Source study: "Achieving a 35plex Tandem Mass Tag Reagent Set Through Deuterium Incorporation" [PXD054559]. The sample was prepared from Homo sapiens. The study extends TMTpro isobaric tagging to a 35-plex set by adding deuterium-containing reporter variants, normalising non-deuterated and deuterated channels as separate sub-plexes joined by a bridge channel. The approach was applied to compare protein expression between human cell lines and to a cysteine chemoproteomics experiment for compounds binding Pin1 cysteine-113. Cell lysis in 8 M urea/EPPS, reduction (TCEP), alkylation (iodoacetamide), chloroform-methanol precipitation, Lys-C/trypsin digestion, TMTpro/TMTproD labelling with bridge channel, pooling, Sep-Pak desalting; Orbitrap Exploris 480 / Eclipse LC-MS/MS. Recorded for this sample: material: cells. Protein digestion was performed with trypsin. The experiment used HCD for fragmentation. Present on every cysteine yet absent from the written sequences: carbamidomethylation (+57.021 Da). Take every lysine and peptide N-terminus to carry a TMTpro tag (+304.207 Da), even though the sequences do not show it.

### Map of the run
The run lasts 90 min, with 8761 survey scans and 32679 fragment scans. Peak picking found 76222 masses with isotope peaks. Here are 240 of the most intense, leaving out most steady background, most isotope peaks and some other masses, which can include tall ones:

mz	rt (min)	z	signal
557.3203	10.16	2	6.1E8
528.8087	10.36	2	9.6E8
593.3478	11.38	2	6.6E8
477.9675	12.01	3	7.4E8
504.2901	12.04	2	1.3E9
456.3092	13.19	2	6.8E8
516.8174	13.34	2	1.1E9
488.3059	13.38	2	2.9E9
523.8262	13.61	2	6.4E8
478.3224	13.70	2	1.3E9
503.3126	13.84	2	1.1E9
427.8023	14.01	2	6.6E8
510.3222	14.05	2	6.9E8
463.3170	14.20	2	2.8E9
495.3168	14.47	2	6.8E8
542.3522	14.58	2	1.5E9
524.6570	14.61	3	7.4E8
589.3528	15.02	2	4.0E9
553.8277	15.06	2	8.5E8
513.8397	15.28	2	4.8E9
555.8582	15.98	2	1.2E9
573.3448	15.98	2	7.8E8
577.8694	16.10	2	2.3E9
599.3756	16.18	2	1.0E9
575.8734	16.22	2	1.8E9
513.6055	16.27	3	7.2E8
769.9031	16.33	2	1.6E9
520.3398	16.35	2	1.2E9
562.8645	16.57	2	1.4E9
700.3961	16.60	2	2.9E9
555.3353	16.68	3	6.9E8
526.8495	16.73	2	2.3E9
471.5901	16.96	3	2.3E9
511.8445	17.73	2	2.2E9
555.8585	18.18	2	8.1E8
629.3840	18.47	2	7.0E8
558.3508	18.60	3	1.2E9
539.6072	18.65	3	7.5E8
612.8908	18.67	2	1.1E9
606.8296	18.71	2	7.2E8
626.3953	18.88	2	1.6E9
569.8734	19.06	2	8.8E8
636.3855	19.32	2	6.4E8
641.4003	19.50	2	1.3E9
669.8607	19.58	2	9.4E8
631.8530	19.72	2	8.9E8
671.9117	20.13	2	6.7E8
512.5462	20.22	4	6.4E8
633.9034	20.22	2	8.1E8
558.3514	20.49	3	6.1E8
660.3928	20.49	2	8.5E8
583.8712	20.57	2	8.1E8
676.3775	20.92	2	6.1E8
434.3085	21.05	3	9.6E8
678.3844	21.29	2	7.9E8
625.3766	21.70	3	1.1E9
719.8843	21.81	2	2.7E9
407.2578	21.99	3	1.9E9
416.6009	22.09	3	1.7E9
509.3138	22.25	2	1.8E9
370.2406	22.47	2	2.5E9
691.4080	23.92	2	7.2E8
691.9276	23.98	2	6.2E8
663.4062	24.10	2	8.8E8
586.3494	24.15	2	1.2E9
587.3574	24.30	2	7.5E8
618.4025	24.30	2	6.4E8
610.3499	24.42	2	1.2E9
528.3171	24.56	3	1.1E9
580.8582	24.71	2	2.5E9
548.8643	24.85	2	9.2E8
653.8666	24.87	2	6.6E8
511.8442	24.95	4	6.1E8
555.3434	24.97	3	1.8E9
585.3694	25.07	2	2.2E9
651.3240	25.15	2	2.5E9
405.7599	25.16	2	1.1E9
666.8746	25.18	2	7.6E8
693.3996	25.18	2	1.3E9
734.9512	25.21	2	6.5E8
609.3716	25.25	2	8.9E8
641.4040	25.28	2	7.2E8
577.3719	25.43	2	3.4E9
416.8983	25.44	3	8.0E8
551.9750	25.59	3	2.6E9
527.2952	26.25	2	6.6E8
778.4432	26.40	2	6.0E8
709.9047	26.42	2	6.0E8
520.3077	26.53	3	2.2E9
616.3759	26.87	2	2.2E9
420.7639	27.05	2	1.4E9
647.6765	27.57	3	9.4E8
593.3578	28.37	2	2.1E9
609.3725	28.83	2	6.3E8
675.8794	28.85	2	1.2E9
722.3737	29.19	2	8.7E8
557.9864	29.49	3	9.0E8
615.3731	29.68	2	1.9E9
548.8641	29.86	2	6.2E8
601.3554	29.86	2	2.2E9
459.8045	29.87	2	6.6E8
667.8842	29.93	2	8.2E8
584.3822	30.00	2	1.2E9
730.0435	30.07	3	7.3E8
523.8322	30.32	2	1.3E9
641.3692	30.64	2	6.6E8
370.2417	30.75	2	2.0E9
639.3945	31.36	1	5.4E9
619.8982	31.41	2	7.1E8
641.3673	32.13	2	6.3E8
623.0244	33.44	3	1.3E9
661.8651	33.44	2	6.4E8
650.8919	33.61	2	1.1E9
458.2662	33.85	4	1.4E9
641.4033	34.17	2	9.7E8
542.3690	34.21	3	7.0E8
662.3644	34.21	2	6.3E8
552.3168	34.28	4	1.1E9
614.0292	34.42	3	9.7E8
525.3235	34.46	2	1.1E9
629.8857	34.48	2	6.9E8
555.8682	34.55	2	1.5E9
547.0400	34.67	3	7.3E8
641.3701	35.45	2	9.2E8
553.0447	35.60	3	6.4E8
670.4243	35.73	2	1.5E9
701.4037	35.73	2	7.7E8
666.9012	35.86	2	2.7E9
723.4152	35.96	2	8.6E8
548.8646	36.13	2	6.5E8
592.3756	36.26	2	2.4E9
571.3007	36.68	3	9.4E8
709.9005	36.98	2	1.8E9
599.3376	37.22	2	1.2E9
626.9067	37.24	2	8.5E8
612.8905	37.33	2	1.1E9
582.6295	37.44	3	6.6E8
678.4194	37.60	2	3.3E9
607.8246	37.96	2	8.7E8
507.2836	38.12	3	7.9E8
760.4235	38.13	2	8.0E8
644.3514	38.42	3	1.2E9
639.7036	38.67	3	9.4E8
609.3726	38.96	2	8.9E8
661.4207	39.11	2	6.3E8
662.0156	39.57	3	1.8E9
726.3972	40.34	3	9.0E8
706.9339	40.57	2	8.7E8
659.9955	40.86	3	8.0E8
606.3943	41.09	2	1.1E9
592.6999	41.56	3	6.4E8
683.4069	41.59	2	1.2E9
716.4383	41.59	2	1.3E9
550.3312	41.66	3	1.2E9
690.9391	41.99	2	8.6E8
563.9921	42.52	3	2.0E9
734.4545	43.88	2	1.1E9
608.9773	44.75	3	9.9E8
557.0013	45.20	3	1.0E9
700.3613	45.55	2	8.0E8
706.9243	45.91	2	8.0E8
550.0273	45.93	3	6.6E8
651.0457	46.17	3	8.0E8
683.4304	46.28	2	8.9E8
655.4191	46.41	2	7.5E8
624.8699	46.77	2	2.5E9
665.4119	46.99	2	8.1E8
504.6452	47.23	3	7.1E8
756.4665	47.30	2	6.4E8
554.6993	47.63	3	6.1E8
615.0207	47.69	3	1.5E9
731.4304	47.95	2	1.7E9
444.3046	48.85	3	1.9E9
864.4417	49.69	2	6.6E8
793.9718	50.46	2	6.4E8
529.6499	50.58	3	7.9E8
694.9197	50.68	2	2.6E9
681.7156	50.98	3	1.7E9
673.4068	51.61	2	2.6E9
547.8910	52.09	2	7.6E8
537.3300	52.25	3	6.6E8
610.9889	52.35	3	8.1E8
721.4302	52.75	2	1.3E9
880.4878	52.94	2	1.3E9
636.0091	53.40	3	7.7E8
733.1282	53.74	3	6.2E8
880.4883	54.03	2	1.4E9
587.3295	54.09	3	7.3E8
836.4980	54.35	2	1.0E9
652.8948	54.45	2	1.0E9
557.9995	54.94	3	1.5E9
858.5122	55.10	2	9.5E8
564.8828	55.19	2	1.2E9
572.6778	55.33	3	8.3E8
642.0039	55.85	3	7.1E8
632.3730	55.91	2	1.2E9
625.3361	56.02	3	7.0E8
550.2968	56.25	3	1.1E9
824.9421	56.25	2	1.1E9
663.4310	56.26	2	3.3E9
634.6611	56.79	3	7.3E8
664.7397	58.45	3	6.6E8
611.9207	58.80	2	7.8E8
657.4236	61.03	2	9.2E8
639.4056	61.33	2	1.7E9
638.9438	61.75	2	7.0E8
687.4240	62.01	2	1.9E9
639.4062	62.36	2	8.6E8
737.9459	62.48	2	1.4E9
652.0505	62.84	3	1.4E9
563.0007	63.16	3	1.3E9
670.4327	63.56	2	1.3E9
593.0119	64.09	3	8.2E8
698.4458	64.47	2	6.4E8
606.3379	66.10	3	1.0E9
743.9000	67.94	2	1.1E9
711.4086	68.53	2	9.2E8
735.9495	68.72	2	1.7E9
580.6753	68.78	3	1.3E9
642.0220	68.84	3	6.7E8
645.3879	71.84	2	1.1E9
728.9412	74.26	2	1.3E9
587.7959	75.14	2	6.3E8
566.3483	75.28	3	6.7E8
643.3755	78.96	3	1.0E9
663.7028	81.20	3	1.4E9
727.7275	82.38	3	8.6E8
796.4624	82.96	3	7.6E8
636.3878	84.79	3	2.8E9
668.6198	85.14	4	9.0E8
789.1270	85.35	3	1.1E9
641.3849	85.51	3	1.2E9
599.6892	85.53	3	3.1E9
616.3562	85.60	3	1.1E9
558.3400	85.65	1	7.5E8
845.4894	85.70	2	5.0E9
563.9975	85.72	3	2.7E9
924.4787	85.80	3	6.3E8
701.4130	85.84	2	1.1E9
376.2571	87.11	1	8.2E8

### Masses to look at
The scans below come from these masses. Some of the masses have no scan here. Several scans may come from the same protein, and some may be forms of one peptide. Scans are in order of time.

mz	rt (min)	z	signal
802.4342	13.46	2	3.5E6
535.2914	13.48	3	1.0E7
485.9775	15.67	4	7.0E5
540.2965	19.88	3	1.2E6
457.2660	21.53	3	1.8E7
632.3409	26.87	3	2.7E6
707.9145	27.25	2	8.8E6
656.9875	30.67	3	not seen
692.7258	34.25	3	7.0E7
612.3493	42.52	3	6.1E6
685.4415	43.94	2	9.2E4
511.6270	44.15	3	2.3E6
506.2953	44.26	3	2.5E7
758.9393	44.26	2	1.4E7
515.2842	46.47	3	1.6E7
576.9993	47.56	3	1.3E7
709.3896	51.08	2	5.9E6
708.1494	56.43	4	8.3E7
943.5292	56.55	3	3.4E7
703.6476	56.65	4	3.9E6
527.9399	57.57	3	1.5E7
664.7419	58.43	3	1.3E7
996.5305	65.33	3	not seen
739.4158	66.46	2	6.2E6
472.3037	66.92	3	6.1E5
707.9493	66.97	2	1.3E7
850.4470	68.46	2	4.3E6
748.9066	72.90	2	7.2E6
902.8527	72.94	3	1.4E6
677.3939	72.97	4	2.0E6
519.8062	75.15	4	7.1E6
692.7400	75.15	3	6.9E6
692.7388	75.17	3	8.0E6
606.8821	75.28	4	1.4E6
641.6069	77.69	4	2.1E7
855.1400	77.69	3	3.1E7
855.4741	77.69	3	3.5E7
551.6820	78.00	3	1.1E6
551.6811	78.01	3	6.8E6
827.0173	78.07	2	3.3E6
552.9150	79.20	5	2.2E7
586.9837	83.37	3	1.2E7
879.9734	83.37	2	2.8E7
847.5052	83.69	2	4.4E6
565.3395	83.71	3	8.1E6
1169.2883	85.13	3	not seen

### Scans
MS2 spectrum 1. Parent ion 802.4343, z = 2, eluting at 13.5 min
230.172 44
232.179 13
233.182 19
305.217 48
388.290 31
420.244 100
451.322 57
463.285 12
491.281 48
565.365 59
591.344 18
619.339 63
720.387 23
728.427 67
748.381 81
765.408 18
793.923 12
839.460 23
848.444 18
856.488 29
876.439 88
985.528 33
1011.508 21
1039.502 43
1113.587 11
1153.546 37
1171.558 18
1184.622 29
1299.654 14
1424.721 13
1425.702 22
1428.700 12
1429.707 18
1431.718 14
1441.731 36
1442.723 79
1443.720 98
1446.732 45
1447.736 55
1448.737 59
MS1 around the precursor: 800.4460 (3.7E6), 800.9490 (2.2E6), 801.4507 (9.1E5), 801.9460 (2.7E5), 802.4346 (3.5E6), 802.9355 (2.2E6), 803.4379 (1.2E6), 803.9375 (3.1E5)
Fragment annotation: y1+ 451.322 | y2+ 565.365 | y3+ 728.427 | y4+ 856.488 | y5+ 985.528 | y6+ 1113.587 | y7+ 1184.622 | b1+ 420.244 | b2+ 491.281 | b3+ 619.339 | b4+ 748.381 | b5+ 876.439 | b6+ 1039.502 | b7+ 1153.546 | y4-NH3+ 839.460 | a2+ 463.285 | a3+ 591.344 | a4+ 720.387 | a5+ 848.444 | a6+ 1011.508 | precursor-NH3++ 793.923 | cleaved tag 305.217
Putative peptide: DAQEQYNK - 99%
From: Protein diaphanous homolog 1 (DIAPH1, O60610)

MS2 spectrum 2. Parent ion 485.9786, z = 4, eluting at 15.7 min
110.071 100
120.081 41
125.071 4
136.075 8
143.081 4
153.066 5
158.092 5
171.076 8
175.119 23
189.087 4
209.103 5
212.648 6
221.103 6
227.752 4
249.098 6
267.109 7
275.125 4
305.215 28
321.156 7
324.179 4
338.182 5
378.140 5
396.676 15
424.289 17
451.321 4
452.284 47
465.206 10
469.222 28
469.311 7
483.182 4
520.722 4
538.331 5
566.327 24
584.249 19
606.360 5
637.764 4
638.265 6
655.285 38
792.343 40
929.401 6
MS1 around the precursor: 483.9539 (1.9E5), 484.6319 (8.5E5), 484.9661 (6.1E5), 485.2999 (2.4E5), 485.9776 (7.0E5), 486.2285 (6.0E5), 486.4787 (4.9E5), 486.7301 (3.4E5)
Fragment annotation: y1+ 175.119 | y2+ 338.182 | y3+ 469.222 | y4+ 584.249 | y5+ 655.285 | y6+ 792.343 | y6++ 396.676 | y7+ 929.401 | y7++ 465.206 | y10++ 637.764 | b1+ 452.284 | b2+ 566.327 | y1-NH3+ 158.092 | y2-NH3+ 321.156 | y5-NH3+ 638.265 | y8-H2O++ 520.722 | a1+ 424.289 | a2+ 538.331 | int TS-H2O 171.076 | int TS 189.087 | int HA 209.103 | int EH-H2O 249.098 | int EH 267.109 | int HH 275.125 | int SEEH 483.182 | immonium H 110.071 | immonium F 120.081 | immonium Y 136.075 | cleaved tag 305.215
Putative peptide: FNTSEEHHADMYR - 99%
From: 52 kDa repressor of the inhibitor of the protein kinase (THAP12, O43422)

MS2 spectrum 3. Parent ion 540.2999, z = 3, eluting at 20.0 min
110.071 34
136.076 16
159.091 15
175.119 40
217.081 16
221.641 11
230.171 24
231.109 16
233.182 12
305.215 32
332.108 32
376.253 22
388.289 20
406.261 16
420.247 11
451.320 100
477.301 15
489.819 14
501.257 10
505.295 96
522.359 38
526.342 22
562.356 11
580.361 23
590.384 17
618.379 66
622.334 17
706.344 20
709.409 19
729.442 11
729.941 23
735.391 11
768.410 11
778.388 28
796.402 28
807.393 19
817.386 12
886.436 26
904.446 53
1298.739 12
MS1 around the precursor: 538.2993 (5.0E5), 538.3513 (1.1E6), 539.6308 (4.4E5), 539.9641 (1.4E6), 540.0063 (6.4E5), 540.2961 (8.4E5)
Fragment annotation: y1+ 175.119 | y7+ 706.344 | y8+ 807.393 | y9+ 904.446 | y10++ 501.257 | b1+ 376.253 | b2+ 505.295 | b3+ 618.379 | y9-H2O+ 886.436 | a2+ 477.301 | a3+ 590.384 | cleaved tag 305.215
Putative peptide: AELPPTGTSNATR - 90%
From: Myocardin-related transcription factor B (MRTFB, Q9ULH7)

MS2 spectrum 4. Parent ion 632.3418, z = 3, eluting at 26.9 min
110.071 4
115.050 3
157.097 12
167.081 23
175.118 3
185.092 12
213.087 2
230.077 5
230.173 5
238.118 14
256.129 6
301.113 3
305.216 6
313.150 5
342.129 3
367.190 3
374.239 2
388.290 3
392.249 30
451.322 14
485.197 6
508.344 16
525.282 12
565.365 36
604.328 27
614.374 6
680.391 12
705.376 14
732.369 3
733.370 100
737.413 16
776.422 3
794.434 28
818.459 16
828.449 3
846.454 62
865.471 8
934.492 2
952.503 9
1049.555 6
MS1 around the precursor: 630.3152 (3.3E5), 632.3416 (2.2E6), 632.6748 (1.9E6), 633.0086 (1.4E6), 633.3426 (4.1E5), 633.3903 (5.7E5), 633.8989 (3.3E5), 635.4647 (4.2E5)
Fragment annotation: y1+ 451.322 | y2+ 508.344 | y3+ 565.365 | y4+ 680.391 | y5+ 737.413 | y6+ 794.434 | y7+ 865.471 | y8+ 952.503 | y9+ 1049.555 | y9++ 525.282 | b1+ 392.249 | b3+ 604.328 | b4+ 733.370 | b5+ 846.454 | y6-H2O+ 776.422 | y8-H2O+ 934.492 | b5-H2O+ 828.449 | a4+ 705.376 | a5+ 818.459 | int GG 115.050 | int PS-CO 157.097 | int PS-H2O 167.081 | int PS 185.092 | int PD 213.087 | int GGD 230.077 | int PSA-H2O 238.118 | int PSA 256.129 | int AGGD 301.113 | int PSAG 313.150 | int PDE 342.129 | int PSAGGD 485.197 | cleaved tag 305.216
Putative peptide: SPDELPSAGGDGGK - 99%
From: Protein diaphanous homolog 1 (DIAPH1, O60610)

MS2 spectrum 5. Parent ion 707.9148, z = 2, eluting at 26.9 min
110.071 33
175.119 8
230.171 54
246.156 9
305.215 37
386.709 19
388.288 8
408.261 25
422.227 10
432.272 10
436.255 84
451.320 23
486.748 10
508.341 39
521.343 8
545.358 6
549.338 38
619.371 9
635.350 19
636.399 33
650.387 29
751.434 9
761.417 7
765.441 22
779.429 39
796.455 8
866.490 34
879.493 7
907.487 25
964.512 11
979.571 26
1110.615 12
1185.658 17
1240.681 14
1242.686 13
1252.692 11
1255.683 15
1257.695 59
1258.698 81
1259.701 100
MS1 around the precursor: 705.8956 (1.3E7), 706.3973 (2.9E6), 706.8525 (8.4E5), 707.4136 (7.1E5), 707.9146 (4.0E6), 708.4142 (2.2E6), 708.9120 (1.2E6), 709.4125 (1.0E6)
Fragment annotation: y1+ 451.320 | y2+ 508.341 | y3+ 636.399 | y4+ 765.441 | y5+ 866.490 | y6+ 979.571 | b1+ 436.255 | b2+ 549.338 | b3+ 650.387 | b4+ 779.429 | b5+ 907.487 | b6+ 964.512 | y3-NH3+ 619.371 | b4-H2O+ 761.417 | a1+ 408.261 | a2+ 521.343 | a4+ 751.434 | a5+ 879.493 | cleaved tag 305.215
Putative peptide: MLTEQGK - 99%
From: NAD(P) transhydrogenase, mitochondrial (NNT, Q13423)

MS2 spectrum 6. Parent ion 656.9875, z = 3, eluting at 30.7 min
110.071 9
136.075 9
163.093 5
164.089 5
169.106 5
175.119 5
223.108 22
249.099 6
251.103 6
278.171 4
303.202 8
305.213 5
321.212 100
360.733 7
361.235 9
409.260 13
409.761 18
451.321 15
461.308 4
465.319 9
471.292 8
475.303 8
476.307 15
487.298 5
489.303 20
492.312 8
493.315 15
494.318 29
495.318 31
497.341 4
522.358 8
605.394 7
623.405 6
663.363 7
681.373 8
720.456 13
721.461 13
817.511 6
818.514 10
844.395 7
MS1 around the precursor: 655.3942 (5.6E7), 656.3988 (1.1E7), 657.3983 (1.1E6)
Fragment annotation: y1+ 175.119 | y7+ 844.395 | b4+ 681.373 | b4-H2O+ 663.363 | immonium Y 136.075 | cleaved tag 305.213
Putative peptide: TSSTLDSEGTFNSYR - 60% / anything else - 40%
From: TBC1 domain family member 5 (TBC1D5, Q92609), if the peptide is right

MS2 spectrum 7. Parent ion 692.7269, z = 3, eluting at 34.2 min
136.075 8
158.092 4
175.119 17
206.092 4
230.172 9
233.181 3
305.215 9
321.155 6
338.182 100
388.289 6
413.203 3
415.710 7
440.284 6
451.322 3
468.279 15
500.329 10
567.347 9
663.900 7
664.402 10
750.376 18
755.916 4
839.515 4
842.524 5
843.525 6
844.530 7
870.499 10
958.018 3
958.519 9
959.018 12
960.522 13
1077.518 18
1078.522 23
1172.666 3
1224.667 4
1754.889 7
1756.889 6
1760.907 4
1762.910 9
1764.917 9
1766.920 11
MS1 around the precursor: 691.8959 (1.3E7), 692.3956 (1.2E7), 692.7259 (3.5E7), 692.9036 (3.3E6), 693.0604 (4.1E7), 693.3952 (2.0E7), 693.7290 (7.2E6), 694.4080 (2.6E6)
Fragment annotation: y1+ 175.119 | y2+ 338.182 | y6+ 750.376 | y9+ 1077.518 | b1+ 468.279 | b2+ 567.347 | b3++ 500.329 | b6++ 663.900 | y1-NH3+ 158.092 | y2-NH3+ 321.155 | a1+ 440.284 | int PVTD 413.203 | immonium Y 136.075 | cleaved tag 305.215 | b6++ isotope 664.402 | y9+ isotope 1078.522
Putative peptide: YVKPTEPVTDYR - 99%
From: RNA exonuclease 4 (REXO4, Q9GZR2)

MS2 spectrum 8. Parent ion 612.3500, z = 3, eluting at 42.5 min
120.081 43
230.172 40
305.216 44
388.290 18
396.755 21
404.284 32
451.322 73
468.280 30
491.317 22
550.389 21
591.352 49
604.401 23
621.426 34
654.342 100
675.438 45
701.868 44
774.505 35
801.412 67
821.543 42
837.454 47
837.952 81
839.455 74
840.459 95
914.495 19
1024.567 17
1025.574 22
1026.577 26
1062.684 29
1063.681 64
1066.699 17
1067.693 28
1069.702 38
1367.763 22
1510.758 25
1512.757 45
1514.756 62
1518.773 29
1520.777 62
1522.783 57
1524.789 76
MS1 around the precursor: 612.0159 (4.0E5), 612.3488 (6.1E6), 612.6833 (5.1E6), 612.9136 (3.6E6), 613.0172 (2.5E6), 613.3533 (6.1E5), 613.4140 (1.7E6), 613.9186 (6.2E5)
Fragment annotation: y1+ 451.322 | y4++ 396.755 | y7++ 591.352 | y9+ 1367.763 | b1+ 468.280 | b3+ 654.342 | b4+ 801.412 | b5+ 914.495 | immonium F 120.081 | cleaved tag 305.216
Putative peptide: YADFIEANRK - 99%
From: Rho GTPase-activating protein 21 (ARHGAP21, Q5T5U3)

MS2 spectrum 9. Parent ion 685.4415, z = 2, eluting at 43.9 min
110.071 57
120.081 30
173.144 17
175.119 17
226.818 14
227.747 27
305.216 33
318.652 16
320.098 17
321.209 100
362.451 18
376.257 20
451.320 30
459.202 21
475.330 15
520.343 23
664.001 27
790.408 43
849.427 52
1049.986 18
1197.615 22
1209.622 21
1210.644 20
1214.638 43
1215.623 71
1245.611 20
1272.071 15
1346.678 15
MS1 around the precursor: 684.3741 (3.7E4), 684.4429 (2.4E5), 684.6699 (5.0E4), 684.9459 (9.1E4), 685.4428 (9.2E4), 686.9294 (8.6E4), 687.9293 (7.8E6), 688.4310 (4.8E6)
Fragment annotation: none made
Putative peptide: unknown

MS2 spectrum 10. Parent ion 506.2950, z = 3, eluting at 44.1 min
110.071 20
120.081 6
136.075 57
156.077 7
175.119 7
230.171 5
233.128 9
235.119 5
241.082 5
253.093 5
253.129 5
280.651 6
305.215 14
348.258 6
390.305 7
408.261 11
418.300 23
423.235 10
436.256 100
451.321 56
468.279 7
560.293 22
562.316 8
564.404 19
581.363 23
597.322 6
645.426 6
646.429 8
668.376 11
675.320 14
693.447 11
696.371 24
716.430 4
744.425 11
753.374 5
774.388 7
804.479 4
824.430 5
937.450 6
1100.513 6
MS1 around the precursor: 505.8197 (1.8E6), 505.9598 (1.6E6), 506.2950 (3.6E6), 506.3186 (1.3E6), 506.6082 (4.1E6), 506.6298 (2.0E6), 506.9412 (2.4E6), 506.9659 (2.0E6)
Fragment annotation: y1+ 451.321 | y2+ 564.404 | y3+ 693.447 | b1+ 436.256 | b3+ 696.371 | b4+ 824.430 | y4-NH3+ 804.479 | a1+ 408.261 | a3+ 668.376 | immonium Y 136.075 | cleaved tag 305.215
Putative peptide: MPYQEIK - 99%
From: Protein diaphanous homolog 1 (DIAPH1, O60610)
Probably co-isolated: IYYVDHFTR (3+), giving y1+ 175.119 | y3+ 423.235 | y4+ 560.293 | b2+ 581.363 | y5+ 675.320 | b3+ 744.425 | y6+ 774.388 | y7+ 937.450 | y8+ 1100.513

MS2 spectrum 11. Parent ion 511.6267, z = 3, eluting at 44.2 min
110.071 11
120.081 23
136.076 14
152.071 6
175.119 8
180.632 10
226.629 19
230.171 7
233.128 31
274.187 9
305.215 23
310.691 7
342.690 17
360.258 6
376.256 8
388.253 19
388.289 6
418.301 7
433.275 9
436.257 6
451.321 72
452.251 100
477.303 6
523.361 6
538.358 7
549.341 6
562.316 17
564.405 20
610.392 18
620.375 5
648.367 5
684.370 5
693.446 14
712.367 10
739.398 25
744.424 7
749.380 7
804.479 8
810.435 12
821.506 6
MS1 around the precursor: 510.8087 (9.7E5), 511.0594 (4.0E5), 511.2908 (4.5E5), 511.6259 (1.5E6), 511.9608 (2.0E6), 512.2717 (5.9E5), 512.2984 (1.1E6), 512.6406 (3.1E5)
Relative to scan 10, this peptide measures about 16.00 Da heavier. The peaks in common include that scan's y1+, y2+ and y3+. Moved by the same mass: scan 10's b1+ to 452.251, b3+ to 712.367.
Fragment annotation: y1+ 451.321 | y2+ 564.405 | y3+ 693.446 | y4+ 821.506 | b1+ 452.251 | b3+ 712.367 | y4-NH3+ 804.479 | b3-CH4SO+ 648.367 | a3+ 684.370 | immonium Y 136.076 | cleaved tag 305.215
Putative peptide: M[Oxidation]PYQEIK - 99%
From: Protein diaphanous homolog 1 (DIAPH1, O60610)

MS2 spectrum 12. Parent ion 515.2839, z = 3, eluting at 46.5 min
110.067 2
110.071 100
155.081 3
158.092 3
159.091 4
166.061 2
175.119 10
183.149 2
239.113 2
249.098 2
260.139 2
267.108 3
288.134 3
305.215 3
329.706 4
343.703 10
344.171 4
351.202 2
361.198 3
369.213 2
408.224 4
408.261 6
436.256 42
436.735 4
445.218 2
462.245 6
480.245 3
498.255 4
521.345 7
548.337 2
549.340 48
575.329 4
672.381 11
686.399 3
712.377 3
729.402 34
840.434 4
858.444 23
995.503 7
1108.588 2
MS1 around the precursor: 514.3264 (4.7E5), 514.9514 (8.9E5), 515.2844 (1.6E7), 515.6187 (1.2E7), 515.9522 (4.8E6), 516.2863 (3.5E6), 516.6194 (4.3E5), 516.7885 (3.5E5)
Fragment annotation: y1+ 175.119 | y2+ 361.198 | y3+ 462.245 | y4+ 575.329 | y5+ 672.381 | y6+ 729.402 | y7+ 858.444 | y8+ 995.503 | y8++ 498.255 | y9+ 1108.588 | b1+ 436.256 | b2+ 549.340 | b3+ 686.399 | b3++ 343.703 | b4++ 408.224 | b5++ 436.735 | y1-NH3+ 158.092 | y2-NH3+ 344.171 | y3-NH3+ 445.218 | y6-NH3+ 712.377 | y7-H2O+ 840.434 | a1+ 408.261 | a2+ 521.345 | int GP 155.081 | int HE-CO 239.113 | int HE-H2O 249.098 | int TW-CO 260.139 | int HE 267.108 | int TW 288.134 | int GPLT 369.213 | immonium H 110.071 | immonium W 159.091 | cleaved tag 305.215
Putative peptide: MIHEGPLTWR - 99%
From: Rho guanine nucleotide exchange factor 11 (ARHGEF11, O15085)

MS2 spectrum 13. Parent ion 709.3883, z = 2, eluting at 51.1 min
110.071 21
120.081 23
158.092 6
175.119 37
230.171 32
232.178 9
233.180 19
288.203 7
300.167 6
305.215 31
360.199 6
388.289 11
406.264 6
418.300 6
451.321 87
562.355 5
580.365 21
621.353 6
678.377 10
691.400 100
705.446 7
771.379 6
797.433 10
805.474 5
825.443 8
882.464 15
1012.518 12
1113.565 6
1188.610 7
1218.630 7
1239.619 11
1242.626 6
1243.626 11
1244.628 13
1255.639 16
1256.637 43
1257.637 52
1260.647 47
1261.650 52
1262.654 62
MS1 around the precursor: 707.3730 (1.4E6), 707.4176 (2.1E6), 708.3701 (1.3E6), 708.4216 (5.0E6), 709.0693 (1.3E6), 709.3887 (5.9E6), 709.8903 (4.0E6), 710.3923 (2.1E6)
Fragment annotation: y1+ 175.119 | y2+ 288.203 | y7+ 797.433 | y9+ 1012.518 | b1+ 406.264 | b3+ 621.353 | b4+ 678.377 | b5+ 825.443 | b6+ 882.464 | y1-NH3+ 158.092 | immonium F 120.081 | cleaved tag 305.215
Putative peptide: TSQGFGFTLR - 90%
From: Rho GTPase-activating protein 21 (ARHGAP21, Q5T5U3)

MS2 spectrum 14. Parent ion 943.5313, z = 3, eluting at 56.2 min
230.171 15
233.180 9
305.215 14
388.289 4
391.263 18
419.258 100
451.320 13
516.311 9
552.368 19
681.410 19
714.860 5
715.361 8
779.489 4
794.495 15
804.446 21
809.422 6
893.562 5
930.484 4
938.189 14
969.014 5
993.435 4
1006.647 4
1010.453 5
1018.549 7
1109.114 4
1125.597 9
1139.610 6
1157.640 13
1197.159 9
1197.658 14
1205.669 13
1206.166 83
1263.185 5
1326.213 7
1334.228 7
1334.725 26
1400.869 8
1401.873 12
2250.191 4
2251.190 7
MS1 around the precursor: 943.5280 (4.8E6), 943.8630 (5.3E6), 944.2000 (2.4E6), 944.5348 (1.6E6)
Fragment annotation: y1+ 451.320 | y2+ 552.368 | y3+ 681.410 | y4+ 794.495 | y5+ 893.562 | y6+ 1006.647 | y10+ 1400.869 | y19++ 1205.669 | b1+ 419.258 | b2+ 516.311 | b10++ 714.860 | y19-NH3++ 1197.159 | a1+ 391.263 | cleaved tag 305.215 | b10++ isotope 715.361 | y19-NH3++ isotope 1197.658 | y10+ isotope 1401.873
Putative peptide: NPPNQSSNERPPSLLVIETK - 90%
From: U2 snRNP-associated SURP motif-containing protein (U2SURP, O15042)

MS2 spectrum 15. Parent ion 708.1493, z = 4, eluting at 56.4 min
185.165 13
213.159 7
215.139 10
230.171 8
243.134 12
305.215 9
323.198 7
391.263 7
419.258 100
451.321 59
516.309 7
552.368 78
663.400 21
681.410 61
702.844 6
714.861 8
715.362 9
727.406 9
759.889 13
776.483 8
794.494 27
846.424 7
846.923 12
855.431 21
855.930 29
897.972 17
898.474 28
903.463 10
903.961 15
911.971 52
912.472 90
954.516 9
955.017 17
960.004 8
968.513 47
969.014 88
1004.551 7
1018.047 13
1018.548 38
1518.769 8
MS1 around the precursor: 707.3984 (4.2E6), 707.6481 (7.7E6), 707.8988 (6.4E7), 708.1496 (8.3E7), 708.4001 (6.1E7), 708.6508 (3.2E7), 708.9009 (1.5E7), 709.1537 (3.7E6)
Fragment annotation: y1+ 451.321 | y2+ 552.368 | y3+ 681.410 | y4+ 794.494 | b1+ 419.258 | b2+ 516.309 | b4+ 727.406 | b10++ 714.861 | b13++ 855.431 | b14++ 911.971 | b15++ 968.513 | b16++ 1018.047 | y3-H2O+ 663.400 | y4-H2O+ 776.483 | b13-H2O++ 846.424 | b13-NH3++ 846.923 | b14-NH3++ 903.463 | b15-NH3++ 960.004 | a1+ 391.263 | int LV-CO 185.165 | int LV 213.159 | int IE-CO 215.139 | int IE 243.134 | cleaved tag 305.215 | b10++ isotope 715.362 | b13++ isotope 855.930 | b14-NH3++ isotope 903.961 | b14++ isotope 912.472 | b15++ isotope 969.014 | b16++ isotope 1018.548
Putative peptide: NPPNQSSNERPPSLLVIETK with an M+1 precursor - 90%
From: U2 snRNP-associated SURP motif-containing protein (U2SURP, O15042)

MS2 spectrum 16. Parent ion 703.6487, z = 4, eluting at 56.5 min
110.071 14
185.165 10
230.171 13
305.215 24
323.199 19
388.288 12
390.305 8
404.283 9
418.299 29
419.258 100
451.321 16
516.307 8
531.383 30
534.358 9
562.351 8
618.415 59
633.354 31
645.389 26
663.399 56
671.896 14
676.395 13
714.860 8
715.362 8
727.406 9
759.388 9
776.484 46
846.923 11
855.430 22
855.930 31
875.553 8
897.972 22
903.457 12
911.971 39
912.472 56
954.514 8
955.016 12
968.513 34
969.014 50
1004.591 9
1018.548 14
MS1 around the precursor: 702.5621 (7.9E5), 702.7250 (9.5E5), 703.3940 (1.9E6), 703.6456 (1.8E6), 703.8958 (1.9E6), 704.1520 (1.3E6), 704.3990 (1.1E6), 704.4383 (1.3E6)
Fragment annotation: none made
Putative peptide: unidentified

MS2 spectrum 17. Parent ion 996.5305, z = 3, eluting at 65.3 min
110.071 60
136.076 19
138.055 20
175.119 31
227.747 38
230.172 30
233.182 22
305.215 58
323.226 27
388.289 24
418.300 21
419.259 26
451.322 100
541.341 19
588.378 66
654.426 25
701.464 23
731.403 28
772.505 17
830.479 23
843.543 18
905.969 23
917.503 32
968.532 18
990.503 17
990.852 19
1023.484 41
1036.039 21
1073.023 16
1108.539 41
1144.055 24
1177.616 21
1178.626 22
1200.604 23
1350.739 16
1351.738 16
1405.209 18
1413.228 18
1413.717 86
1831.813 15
Fragment annotation: none made
Putative peptide: no confident match

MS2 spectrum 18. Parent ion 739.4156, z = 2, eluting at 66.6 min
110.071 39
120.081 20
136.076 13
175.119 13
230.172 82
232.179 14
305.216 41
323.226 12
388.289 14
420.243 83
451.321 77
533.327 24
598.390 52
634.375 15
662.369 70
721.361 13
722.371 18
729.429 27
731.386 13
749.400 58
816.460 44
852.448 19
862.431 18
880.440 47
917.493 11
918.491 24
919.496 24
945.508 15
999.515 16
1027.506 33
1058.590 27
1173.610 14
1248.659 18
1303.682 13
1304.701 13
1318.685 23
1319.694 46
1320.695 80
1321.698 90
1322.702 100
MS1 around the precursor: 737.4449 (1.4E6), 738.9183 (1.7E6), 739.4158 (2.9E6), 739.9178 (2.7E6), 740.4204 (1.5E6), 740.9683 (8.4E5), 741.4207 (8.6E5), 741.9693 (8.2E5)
Fragment annotation: y1+ 451.321 | y2+ 598.390 | y3+ 729.429 | y4+ 816.460 | y5+ 945.508 | y6+ 1058.590 | b1+ 420.243 | b2+ 533.327 | b3+ 662.369 | b4+ 749.400 | b5+ 880.440 | b6+ 1027.506 | b4-H2O+ 731.386 | b5-H2O+ 862.431 | a3+ 634.375 | a5+ 852.448 | a6+ 999.515 | immonium F 120.081 | cleaved tag 305.216
Putative peptide: DLESMFK - 99%
From: EF-hand domain-containing protein D1 (EFHD1, Q9BUP0)

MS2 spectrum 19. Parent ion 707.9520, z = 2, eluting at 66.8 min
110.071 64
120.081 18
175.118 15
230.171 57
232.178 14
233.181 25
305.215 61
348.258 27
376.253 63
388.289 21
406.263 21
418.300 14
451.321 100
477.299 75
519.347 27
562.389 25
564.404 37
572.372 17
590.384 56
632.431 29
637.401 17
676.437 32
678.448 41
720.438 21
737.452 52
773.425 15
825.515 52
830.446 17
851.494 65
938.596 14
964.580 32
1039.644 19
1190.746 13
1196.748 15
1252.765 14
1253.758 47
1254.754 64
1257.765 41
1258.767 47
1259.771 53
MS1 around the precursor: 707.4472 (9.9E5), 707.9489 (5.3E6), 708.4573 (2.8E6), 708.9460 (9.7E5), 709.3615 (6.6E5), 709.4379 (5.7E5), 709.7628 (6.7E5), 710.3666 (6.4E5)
Fragment annotation: y1+ 451.321 | y2+ 564.404 | y3+ 678.448 | y4+ 825.515 | y5+ 938.596 | y6+ 1039.644 | b1+ 376.253 | b2+ 477.299 | b3+ 590.384 | b4+ 737.452 | b5+ 851.494 | b6+ 964.580 | b3-H2O+ 572.372 | a1+ 348.258 | a3+ 562.389 | immonium F 120.081 | cleaved tag 305.215
Putative peptide: ATIFNLK - 99%
From: Eukaryotic translation initiation factor 2A (EIF2A, Q9BY44)

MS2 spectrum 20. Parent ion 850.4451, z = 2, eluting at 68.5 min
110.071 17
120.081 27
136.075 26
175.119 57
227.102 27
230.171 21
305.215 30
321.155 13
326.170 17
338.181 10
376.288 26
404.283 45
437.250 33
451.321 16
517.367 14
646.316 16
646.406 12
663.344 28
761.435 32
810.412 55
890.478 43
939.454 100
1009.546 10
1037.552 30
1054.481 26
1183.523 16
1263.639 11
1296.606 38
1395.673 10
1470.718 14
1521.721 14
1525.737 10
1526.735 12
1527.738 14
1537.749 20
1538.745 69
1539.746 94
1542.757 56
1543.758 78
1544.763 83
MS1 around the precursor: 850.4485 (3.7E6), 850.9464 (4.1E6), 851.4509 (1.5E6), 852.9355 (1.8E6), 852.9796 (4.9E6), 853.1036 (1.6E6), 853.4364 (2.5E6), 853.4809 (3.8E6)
Fragment annotation: y1+ 175.119 | y2+ 338.181 | y3+ 437.250 | y5+ 663.344 | y6+ 810.412 | y7+ 939.454 | y8+ 1054.481 | y9+ 1183.523 | y10+ 1296.606 | b1+ 404.283 | b2+ 517.367 | b3+ 646.406 | b4+ 761.435 | b5+ 890.478 | b6+ 1037.552 | b8+ 1263.639 | y2-NH3+ 321.155 | y5-NH3+ 646.316 | a1+ 376.288 | a6+ 1009.546 | int PE 227.102 | int PEV 326.170 | immonium F 120.081 | immonium Y 136.075 | cleaved tag 305.215
Putative peptide: VLEDEFPEVYR - 99%
From: Tubulin epsilon chain (TUBE1, Q9UJT0)

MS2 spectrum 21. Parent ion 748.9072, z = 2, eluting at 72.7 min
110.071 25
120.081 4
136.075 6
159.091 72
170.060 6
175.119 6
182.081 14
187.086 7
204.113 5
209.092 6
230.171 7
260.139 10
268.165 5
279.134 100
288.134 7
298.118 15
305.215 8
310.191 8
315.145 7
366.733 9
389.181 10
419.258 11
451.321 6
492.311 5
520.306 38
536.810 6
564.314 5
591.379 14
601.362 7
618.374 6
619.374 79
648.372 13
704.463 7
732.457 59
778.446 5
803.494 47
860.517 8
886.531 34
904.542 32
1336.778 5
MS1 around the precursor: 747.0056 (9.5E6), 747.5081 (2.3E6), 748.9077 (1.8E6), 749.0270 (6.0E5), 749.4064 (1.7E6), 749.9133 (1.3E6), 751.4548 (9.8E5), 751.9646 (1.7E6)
Fragment annotation: y1+ 182.081 | y2+ 279.134 | b1+ 419.258 | b2+ 520.306 | b3+ 619.374 | b4+ 732.457 | b5+ 803.494 | b6+ 904.542 | y3-H2O+ 389.181 | b3-H2O+ 601.362 | b6-H2O+ 886.531 | a2+ 492.311 | a3+ 591.379 | a4+ 704.463 | int TW-CO 260.139 | int TW 288.134 | int WQ 315.145 | immonium Y 136.075 | immonium W 159.091 | cleaved tag 305.215
Putative peptide: NTVLATWQPY - 99%
From: Eukaryotic translation initiation factor 2A (EIF2A, Q9BY44)

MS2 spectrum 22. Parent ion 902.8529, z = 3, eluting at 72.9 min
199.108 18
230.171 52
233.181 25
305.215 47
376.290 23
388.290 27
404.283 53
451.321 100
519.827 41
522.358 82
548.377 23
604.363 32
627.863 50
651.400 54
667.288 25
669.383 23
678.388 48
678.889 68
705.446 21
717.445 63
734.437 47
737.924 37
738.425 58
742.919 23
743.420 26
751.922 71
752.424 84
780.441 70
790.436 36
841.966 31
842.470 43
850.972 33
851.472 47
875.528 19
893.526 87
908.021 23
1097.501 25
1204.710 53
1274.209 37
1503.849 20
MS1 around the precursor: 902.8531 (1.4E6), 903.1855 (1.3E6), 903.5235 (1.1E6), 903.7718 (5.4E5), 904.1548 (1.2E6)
Fragment annotation: y1+ 451.321 | y2+ 522.358 | y3+ 651.400 | y4+ 780.441 | y5+ 893.526 | y8+ 1204.710 | b1+ 404.283 | b4++ 519.827 | b6++ 627.863 | b7++ 678.388 | b8++ 751.922 | b10++ 850.972 | b7-H2O++ 669.383 | b8-H2O++ 742.919 | b10-H2O++ 841.966 | a1+ 376.290 | int PT 199.108 | cleaved tag 305.215 | b7++ isotope 678.889 | b8-H2O++ isotope 743.420 | b8++ isotope 752.424 | b10-H2O++ isotope 842.470 | b10++ isotope 851.472
Putative peptide: VSKN[Deamidated]SETFPTILEEAK - 98%
From: Protein diaphanous homolog 1 (DIAPH1, O60610)

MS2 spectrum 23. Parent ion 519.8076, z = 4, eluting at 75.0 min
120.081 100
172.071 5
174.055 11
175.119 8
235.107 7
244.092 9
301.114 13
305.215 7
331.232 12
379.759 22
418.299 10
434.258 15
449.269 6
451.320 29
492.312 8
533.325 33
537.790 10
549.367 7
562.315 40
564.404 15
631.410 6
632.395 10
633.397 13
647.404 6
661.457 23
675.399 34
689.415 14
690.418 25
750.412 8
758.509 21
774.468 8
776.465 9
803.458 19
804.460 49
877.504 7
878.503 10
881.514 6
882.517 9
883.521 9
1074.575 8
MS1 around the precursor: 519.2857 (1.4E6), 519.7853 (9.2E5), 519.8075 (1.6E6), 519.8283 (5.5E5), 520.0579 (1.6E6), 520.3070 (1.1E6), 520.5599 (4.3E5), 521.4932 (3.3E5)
Fragment annotation: y1+ 451.320 | y2+ 564.404 | y3+ 661.457 | y3++ 331.232 | y4+ 758.509 | y4++ 379.759 | b1+ 434.258 | b2+ 562.315 | b3+ 675.399 | b4+ 774.468 | b7+ 1074.575 | a3+ 647.404 | int DQG 301.114 | cleaved tag 305.215
Putative peptide: EQLVDQGIMPPLK - 99%
From: Myocardin-related transcription factor B (MRTFB, Q9ULH7)

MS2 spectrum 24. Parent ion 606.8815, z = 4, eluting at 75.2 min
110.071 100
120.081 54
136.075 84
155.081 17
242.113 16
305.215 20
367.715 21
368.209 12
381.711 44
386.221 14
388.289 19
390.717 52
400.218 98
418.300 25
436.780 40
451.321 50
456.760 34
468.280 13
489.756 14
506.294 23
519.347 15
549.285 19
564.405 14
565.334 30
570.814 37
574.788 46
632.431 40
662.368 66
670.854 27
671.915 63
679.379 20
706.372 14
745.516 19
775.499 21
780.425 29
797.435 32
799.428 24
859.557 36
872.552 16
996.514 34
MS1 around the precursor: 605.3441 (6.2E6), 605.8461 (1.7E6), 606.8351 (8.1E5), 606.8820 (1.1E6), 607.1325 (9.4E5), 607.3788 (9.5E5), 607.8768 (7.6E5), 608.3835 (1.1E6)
Fragment annotation: y1+ 451.321 | y2+ 564.405 | y4+ 775.499 | y5+ 872.552 | y5++ 436.780 | b1+ 468.280 | b4+ 797.435 | b6++ 671.915 | immonium Y 136.075 | cleaved tag 305.215
Putative peptide: YLTDIKPLPPNIK - 99%
From: Protein AMN1 homolog (AMN1, Q8IY45)

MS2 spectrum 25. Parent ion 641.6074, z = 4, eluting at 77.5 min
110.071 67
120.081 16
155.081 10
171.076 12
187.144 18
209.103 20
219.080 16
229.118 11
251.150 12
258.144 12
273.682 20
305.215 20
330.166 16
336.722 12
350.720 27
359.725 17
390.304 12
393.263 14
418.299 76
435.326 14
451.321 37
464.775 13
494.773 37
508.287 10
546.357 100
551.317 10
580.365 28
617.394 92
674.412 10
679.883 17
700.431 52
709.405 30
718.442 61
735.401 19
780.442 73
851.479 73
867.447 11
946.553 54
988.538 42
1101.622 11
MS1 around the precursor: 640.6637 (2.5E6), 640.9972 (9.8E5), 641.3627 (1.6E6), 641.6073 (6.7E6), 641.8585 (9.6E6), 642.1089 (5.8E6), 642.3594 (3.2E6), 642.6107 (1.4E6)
Fragment annotation: y1+ 451.321 | y2+ 580.365 | y3+ 709.405 | y4+ 780.442 | y5+ 851.479 | y6+ 988.538 | y6++ 494.773 | y7+ 1101.622 | y7++ 551.317 | y10++ 679.883 | b1+ 418.299 | b2+ 546.357 | b3+ 617.394 | b4+ 718.442 | b6+ 946.553 | y11-NH3++ 735.401 | b4-H2O+ 700.431 | a1+ 390.304 | int HA 209.103 | int LD 229.118 | int IH 251.150 | int SGI 258.144 | int TLD 330.166 | immonium H 110.071 | cleaved tag 305.215
Putative peptide: LQATLDMQSGIIHAAEEK - 99%
From: 26S proteasome non-ATPase regulatory subunit 11 (PSMD11, O00231)

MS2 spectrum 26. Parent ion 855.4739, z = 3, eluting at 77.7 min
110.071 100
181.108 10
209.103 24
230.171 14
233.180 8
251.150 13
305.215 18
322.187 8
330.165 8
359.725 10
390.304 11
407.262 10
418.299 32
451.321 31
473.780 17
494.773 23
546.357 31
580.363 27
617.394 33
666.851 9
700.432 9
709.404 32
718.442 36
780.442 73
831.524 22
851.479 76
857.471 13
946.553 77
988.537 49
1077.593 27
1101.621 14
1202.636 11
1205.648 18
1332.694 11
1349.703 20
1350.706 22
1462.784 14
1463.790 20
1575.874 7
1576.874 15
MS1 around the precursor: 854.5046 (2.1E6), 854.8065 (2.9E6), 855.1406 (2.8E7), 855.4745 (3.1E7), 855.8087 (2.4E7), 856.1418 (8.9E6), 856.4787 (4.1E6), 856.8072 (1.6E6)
Fragment annotation: y1+ 451.321 | y2+ 580.363 | y3+ 709.404 | y4+ 780.442 | y5+ 851.479 | y6+ 988.537 | y6++ 494.773 | y7+ 1101.621 | b1+ 418.299 | b2+ 546.357 | b3+ 617.394 | b4+ 718.442 | b5+ 831.524 | b6+ 946.553 | b7+ 1077.593 | b8+ 1205.648 | b10+ 1349.703 | b11+ 1462.784 | b12+ 1575.874 | b4-H2O+ 700.432 | a1+ 390.304 | int HA-CO 181.108 | int HA 209.103 | int IH 251.150 | int IHA 322.187 | int TLD 330.165 | immonium H 110.071 | cleaved tag 305.215 | b10+ isotope 1350.706 | b11+ isotope 1463.790 | b12+ isotope 1576.874
Putative peptide: LQATLDMQSGIIHAAEEK with an M+1 precursor - 90%
From: 26S proteasome non-ATPase regulatory subunit 11 (PSMD11, O00231)

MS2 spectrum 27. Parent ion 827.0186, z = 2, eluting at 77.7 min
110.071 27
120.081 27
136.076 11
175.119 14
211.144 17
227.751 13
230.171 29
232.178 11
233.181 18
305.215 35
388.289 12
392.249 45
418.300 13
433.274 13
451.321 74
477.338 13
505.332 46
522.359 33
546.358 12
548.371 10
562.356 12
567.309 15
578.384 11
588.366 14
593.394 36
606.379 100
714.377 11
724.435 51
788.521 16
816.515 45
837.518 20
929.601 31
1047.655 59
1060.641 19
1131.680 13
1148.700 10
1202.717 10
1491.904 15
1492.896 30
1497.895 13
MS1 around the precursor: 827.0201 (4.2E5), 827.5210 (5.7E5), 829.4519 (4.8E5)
Fragment annotation: y1+ 451.321 | y2+ 522.359 | y3+ 593.394 | y4+ 724.435 | y5+ 837.518 | y7+ 1047.655 | y8+ 1148.700 | b1+ 392.249 | b2+ 505.332 | b3+ 606.379 | b5+ 816.515 | b6+ 929.601 | b7+ 1060.641 | b8+ 1131.680 | b9+ 1202.717 | b3-H2O+ 588.366 | a2+ 477.338 | a3+ 578.384 | a5+ 788.521 | int PL 211.144 | cleaved tag 305.215
Putative peptide: SLTPLIMAAK - 99%
From: Serine/threonine-protein kinase PAK 2 (PAK2, Q13177)

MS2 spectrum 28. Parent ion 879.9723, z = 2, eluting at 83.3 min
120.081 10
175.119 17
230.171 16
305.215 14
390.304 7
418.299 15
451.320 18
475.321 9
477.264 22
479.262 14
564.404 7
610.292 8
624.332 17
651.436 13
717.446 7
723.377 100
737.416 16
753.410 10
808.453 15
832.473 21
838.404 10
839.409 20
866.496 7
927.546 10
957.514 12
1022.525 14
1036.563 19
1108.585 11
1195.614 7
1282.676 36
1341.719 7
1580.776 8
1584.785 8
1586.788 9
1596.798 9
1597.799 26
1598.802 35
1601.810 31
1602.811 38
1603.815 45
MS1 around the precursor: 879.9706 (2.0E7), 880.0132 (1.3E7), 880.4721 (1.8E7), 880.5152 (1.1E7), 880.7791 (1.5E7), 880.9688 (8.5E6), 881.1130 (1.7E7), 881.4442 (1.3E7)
Fragment annotation: y1+ 175.119 | y6+ 610.292 | y7+ 723.377 | y8+ 838.404 | y10+ 1022.525 | y12+ 1282.676 | b2+ 477.264 | b3+ 624.332 | b4+ 737.416 | b5+ 808.453 | b7+ 1036.563 | immonium F 120.081 | cleaved tag 305.215
Putative peptide: GDFIALDLGGSSFR - 99%
From: Hexokinase-1 (HK1, P19367)

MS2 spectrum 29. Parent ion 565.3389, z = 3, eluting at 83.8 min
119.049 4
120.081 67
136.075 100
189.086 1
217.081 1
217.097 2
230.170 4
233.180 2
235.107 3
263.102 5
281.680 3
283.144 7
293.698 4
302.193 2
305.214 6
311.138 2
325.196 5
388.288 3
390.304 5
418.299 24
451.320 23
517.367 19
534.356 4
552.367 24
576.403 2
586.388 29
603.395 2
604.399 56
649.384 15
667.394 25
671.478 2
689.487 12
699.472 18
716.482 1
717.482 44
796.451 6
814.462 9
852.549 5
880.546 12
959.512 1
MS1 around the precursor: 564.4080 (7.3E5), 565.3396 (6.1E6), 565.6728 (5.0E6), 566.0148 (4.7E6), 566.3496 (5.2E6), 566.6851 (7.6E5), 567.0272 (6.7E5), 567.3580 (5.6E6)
Fragment annotation: y1+ 451.320 | y2+ 552.367 | y3+ 667.394 | y4+ 814.462 | b1+ 418.299 | b2+ 517.367 | b3+ 604.399 | b4+ 717.482 | b5+ 880.546 | y2-H2O+ 534.356 | y3-H2O+ 649.384 | y3-H2O++ 325.196 | y4-H2O+ 796.451 | y5-H2O+ 959.512 | b3-H2O+ 586.388 | b4-H2O+ 699.472 | a1+ 390.304 | a3+ 576.403 | a4+ 689.487 | a5+ 852.549 | int DT-CO 189.086 | int DT 217.081 | int FD-CO 235.107 | int FD 263.102 | int YF-CO 283.144 | int YF 311.138 | immonium F 120.081 | immonium Y 136.075 | cleaved tag 305.214
Putative peptide: LVSLYFDTK - 99%
From: 26S proteasome non-ATPase regulatory subunit 11 (PSMD11, O00231)

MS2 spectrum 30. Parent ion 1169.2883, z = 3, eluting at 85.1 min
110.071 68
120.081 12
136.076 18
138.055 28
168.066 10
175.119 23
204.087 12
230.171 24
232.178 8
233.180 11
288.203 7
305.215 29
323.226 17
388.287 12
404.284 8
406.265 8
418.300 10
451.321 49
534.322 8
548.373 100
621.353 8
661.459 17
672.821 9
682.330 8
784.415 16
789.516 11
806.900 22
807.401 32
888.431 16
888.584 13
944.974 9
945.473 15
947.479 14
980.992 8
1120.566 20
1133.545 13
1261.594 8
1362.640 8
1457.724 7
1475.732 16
Fragment annotation: y1+ 451.321 | y2+ 548.373 | y3+ 661.459 | y4+ 789.516 | y5+ 888.584 | b1+ 406.265 | b3+ 534.322 | b4+ 621.353 | b5+ 784.415 | b6+ 947.479 | b8+ 1133.545 | b9+ 1261.594 | b10+ 1362.640 | b11+ 1475.732 | b12++ 806.900 | b13++ 888.431 | b14++ 944.974 | b11-H2O+ 1457.724 | immonium H 110.071 | immonium Y 136.076 | cleaved tag 305.215 | b12++ isotope 807.401 | b14++ isotope 945.473
Putative peptide: TGASYYGEQTLHYIATNGESAVVQLPK - 99%
From: Eukaryotic translation initiation factor 2A (EIF2A, Q9BY44)

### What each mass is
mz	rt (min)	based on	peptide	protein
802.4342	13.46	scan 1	DAQEQYNK	DIAPH1
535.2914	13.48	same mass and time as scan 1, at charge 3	DAQEQYNK	DIAPH1
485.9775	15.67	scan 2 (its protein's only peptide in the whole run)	FNTSEEHHADMYR	THAP12 (rests on one peptide)
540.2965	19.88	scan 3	AELPPTGTSNATR	MRTFB
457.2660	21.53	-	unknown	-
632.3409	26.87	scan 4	SPDELPSAGGDGGK	DIAPH1
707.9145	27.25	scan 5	MLTEQGK	NNT
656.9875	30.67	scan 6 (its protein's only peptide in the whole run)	TSSTLDSEGTFNSYR (uncertain)	TBC1D5, if the peptide is right (rests on one peptide)
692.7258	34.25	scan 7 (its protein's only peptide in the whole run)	YVKPTEPVTDYR	REXO4 (rests on one peptide)
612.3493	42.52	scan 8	YADFIEANRK	ARHGAP21
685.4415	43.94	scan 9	unknown	-
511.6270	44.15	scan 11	M[Oxidation]PYQEIK	DIAPH1
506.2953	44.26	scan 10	MPYQEIK	DIAPH1
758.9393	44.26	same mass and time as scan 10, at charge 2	MPYQEIK	DIAPH1
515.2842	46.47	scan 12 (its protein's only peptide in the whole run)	MIHEGPLTWR	ARHGEF11 (rests on one peptide)
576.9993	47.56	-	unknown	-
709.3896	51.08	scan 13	TSQGFGFTLR	ARHGAP21
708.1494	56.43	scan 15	NPPNQSSNERPPSLLVIETK with an M+1 precursor	U2SURP
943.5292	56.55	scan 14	NPPNQSSNERPPSLLVIETK	U2SURP
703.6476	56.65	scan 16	unknown	-
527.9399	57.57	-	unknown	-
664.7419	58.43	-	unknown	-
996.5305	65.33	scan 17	unknown	-
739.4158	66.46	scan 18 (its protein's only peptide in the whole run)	DLESMFK	EFHD1 (rests on one peptide)
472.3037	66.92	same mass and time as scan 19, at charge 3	ATIFNLK	EIF2A
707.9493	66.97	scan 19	ATIFNLK	EIF2A
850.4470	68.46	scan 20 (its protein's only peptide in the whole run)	VLEDEFPEVYR	TUBE1 (rests on one peptide)
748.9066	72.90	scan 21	NTVLATWQPY	EIF2A
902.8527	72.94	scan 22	VSKN[Deamidated]SETFPTILEEAK	DIAPH1
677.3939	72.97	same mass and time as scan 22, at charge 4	VSKN[Deamidated]SETFPTILEEAK	DIAPH1
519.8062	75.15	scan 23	EQLVDQGIMPPLK	MRTFB
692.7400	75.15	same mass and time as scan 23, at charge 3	EQLVDQGIMPPLK	MRTFB
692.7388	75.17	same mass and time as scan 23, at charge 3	EQLVDQGIMPPLK	MRTFB
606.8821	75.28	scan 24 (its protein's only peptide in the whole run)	YLTDIKPLPPNIK	AMN1 (rests on one peptide)
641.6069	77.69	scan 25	LQATLDMQSGIIHAAEEK	PSMD11
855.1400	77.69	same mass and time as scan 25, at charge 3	LQATLDMQSGIIHAAEEK	PSMD11
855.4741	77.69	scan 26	LQATLDMQSGIIHAAEEK with an M+1 precursor	PSMD11
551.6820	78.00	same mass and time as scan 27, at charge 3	SLTPLIMAAK	PAK2
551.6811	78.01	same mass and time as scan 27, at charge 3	SLTPLIMAAK	PAK2
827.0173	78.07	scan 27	SLTPLIMAAK	PAK2
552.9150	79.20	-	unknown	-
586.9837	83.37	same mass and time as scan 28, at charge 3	GDFIALDLGGSSFR	HK1
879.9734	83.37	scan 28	GDFIALDLGGSSFR	HK1
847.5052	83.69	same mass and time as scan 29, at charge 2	LVSLYFDTK	PSMD11
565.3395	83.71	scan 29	LVSLYFDTK	PSMD11
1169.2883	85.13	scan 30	TGASYYGEQTLHYIATNGESAVVQLPK	EIF2A

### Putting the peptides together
- Scans 1, 4, 10, 11 and 22: 4 peptides of Protein diaphanous homolog 1 (DIAPH1, O60610). These scans cover residues 22-35, 869-875, 1096-1103 and 1250-1265 of its 1272 residues.
- Scans 3 and 23: 2 peptides of Myocardin-related transcription factor B (MRTFB, Q9ULH7). These scans cover residues 53-65 and 472-484 of its 1088 residues.
- Scans 8 and 13: 2 peptides of Rho GTPase-activating protein 21 (ARHGAP21, Q5T5U3). These scans cover residues 56-65 and 1240-1249 of its 1958 residues.
- Scans 19, 21 and 30: 3 peptides of Eukaryotic translation initiation factor 2A (EIF2A, Q9BY44). These scans cover residues 87-96, 246-272 and 299-305 of its 585 residues.
- Scans 25, 26 and 29: 2 peptides of 26S proteasome non-ATPase regulatory subunit 11 (PSMD11, O00231). These scans cover residues 133-141 and 206-223 of its 422 residues.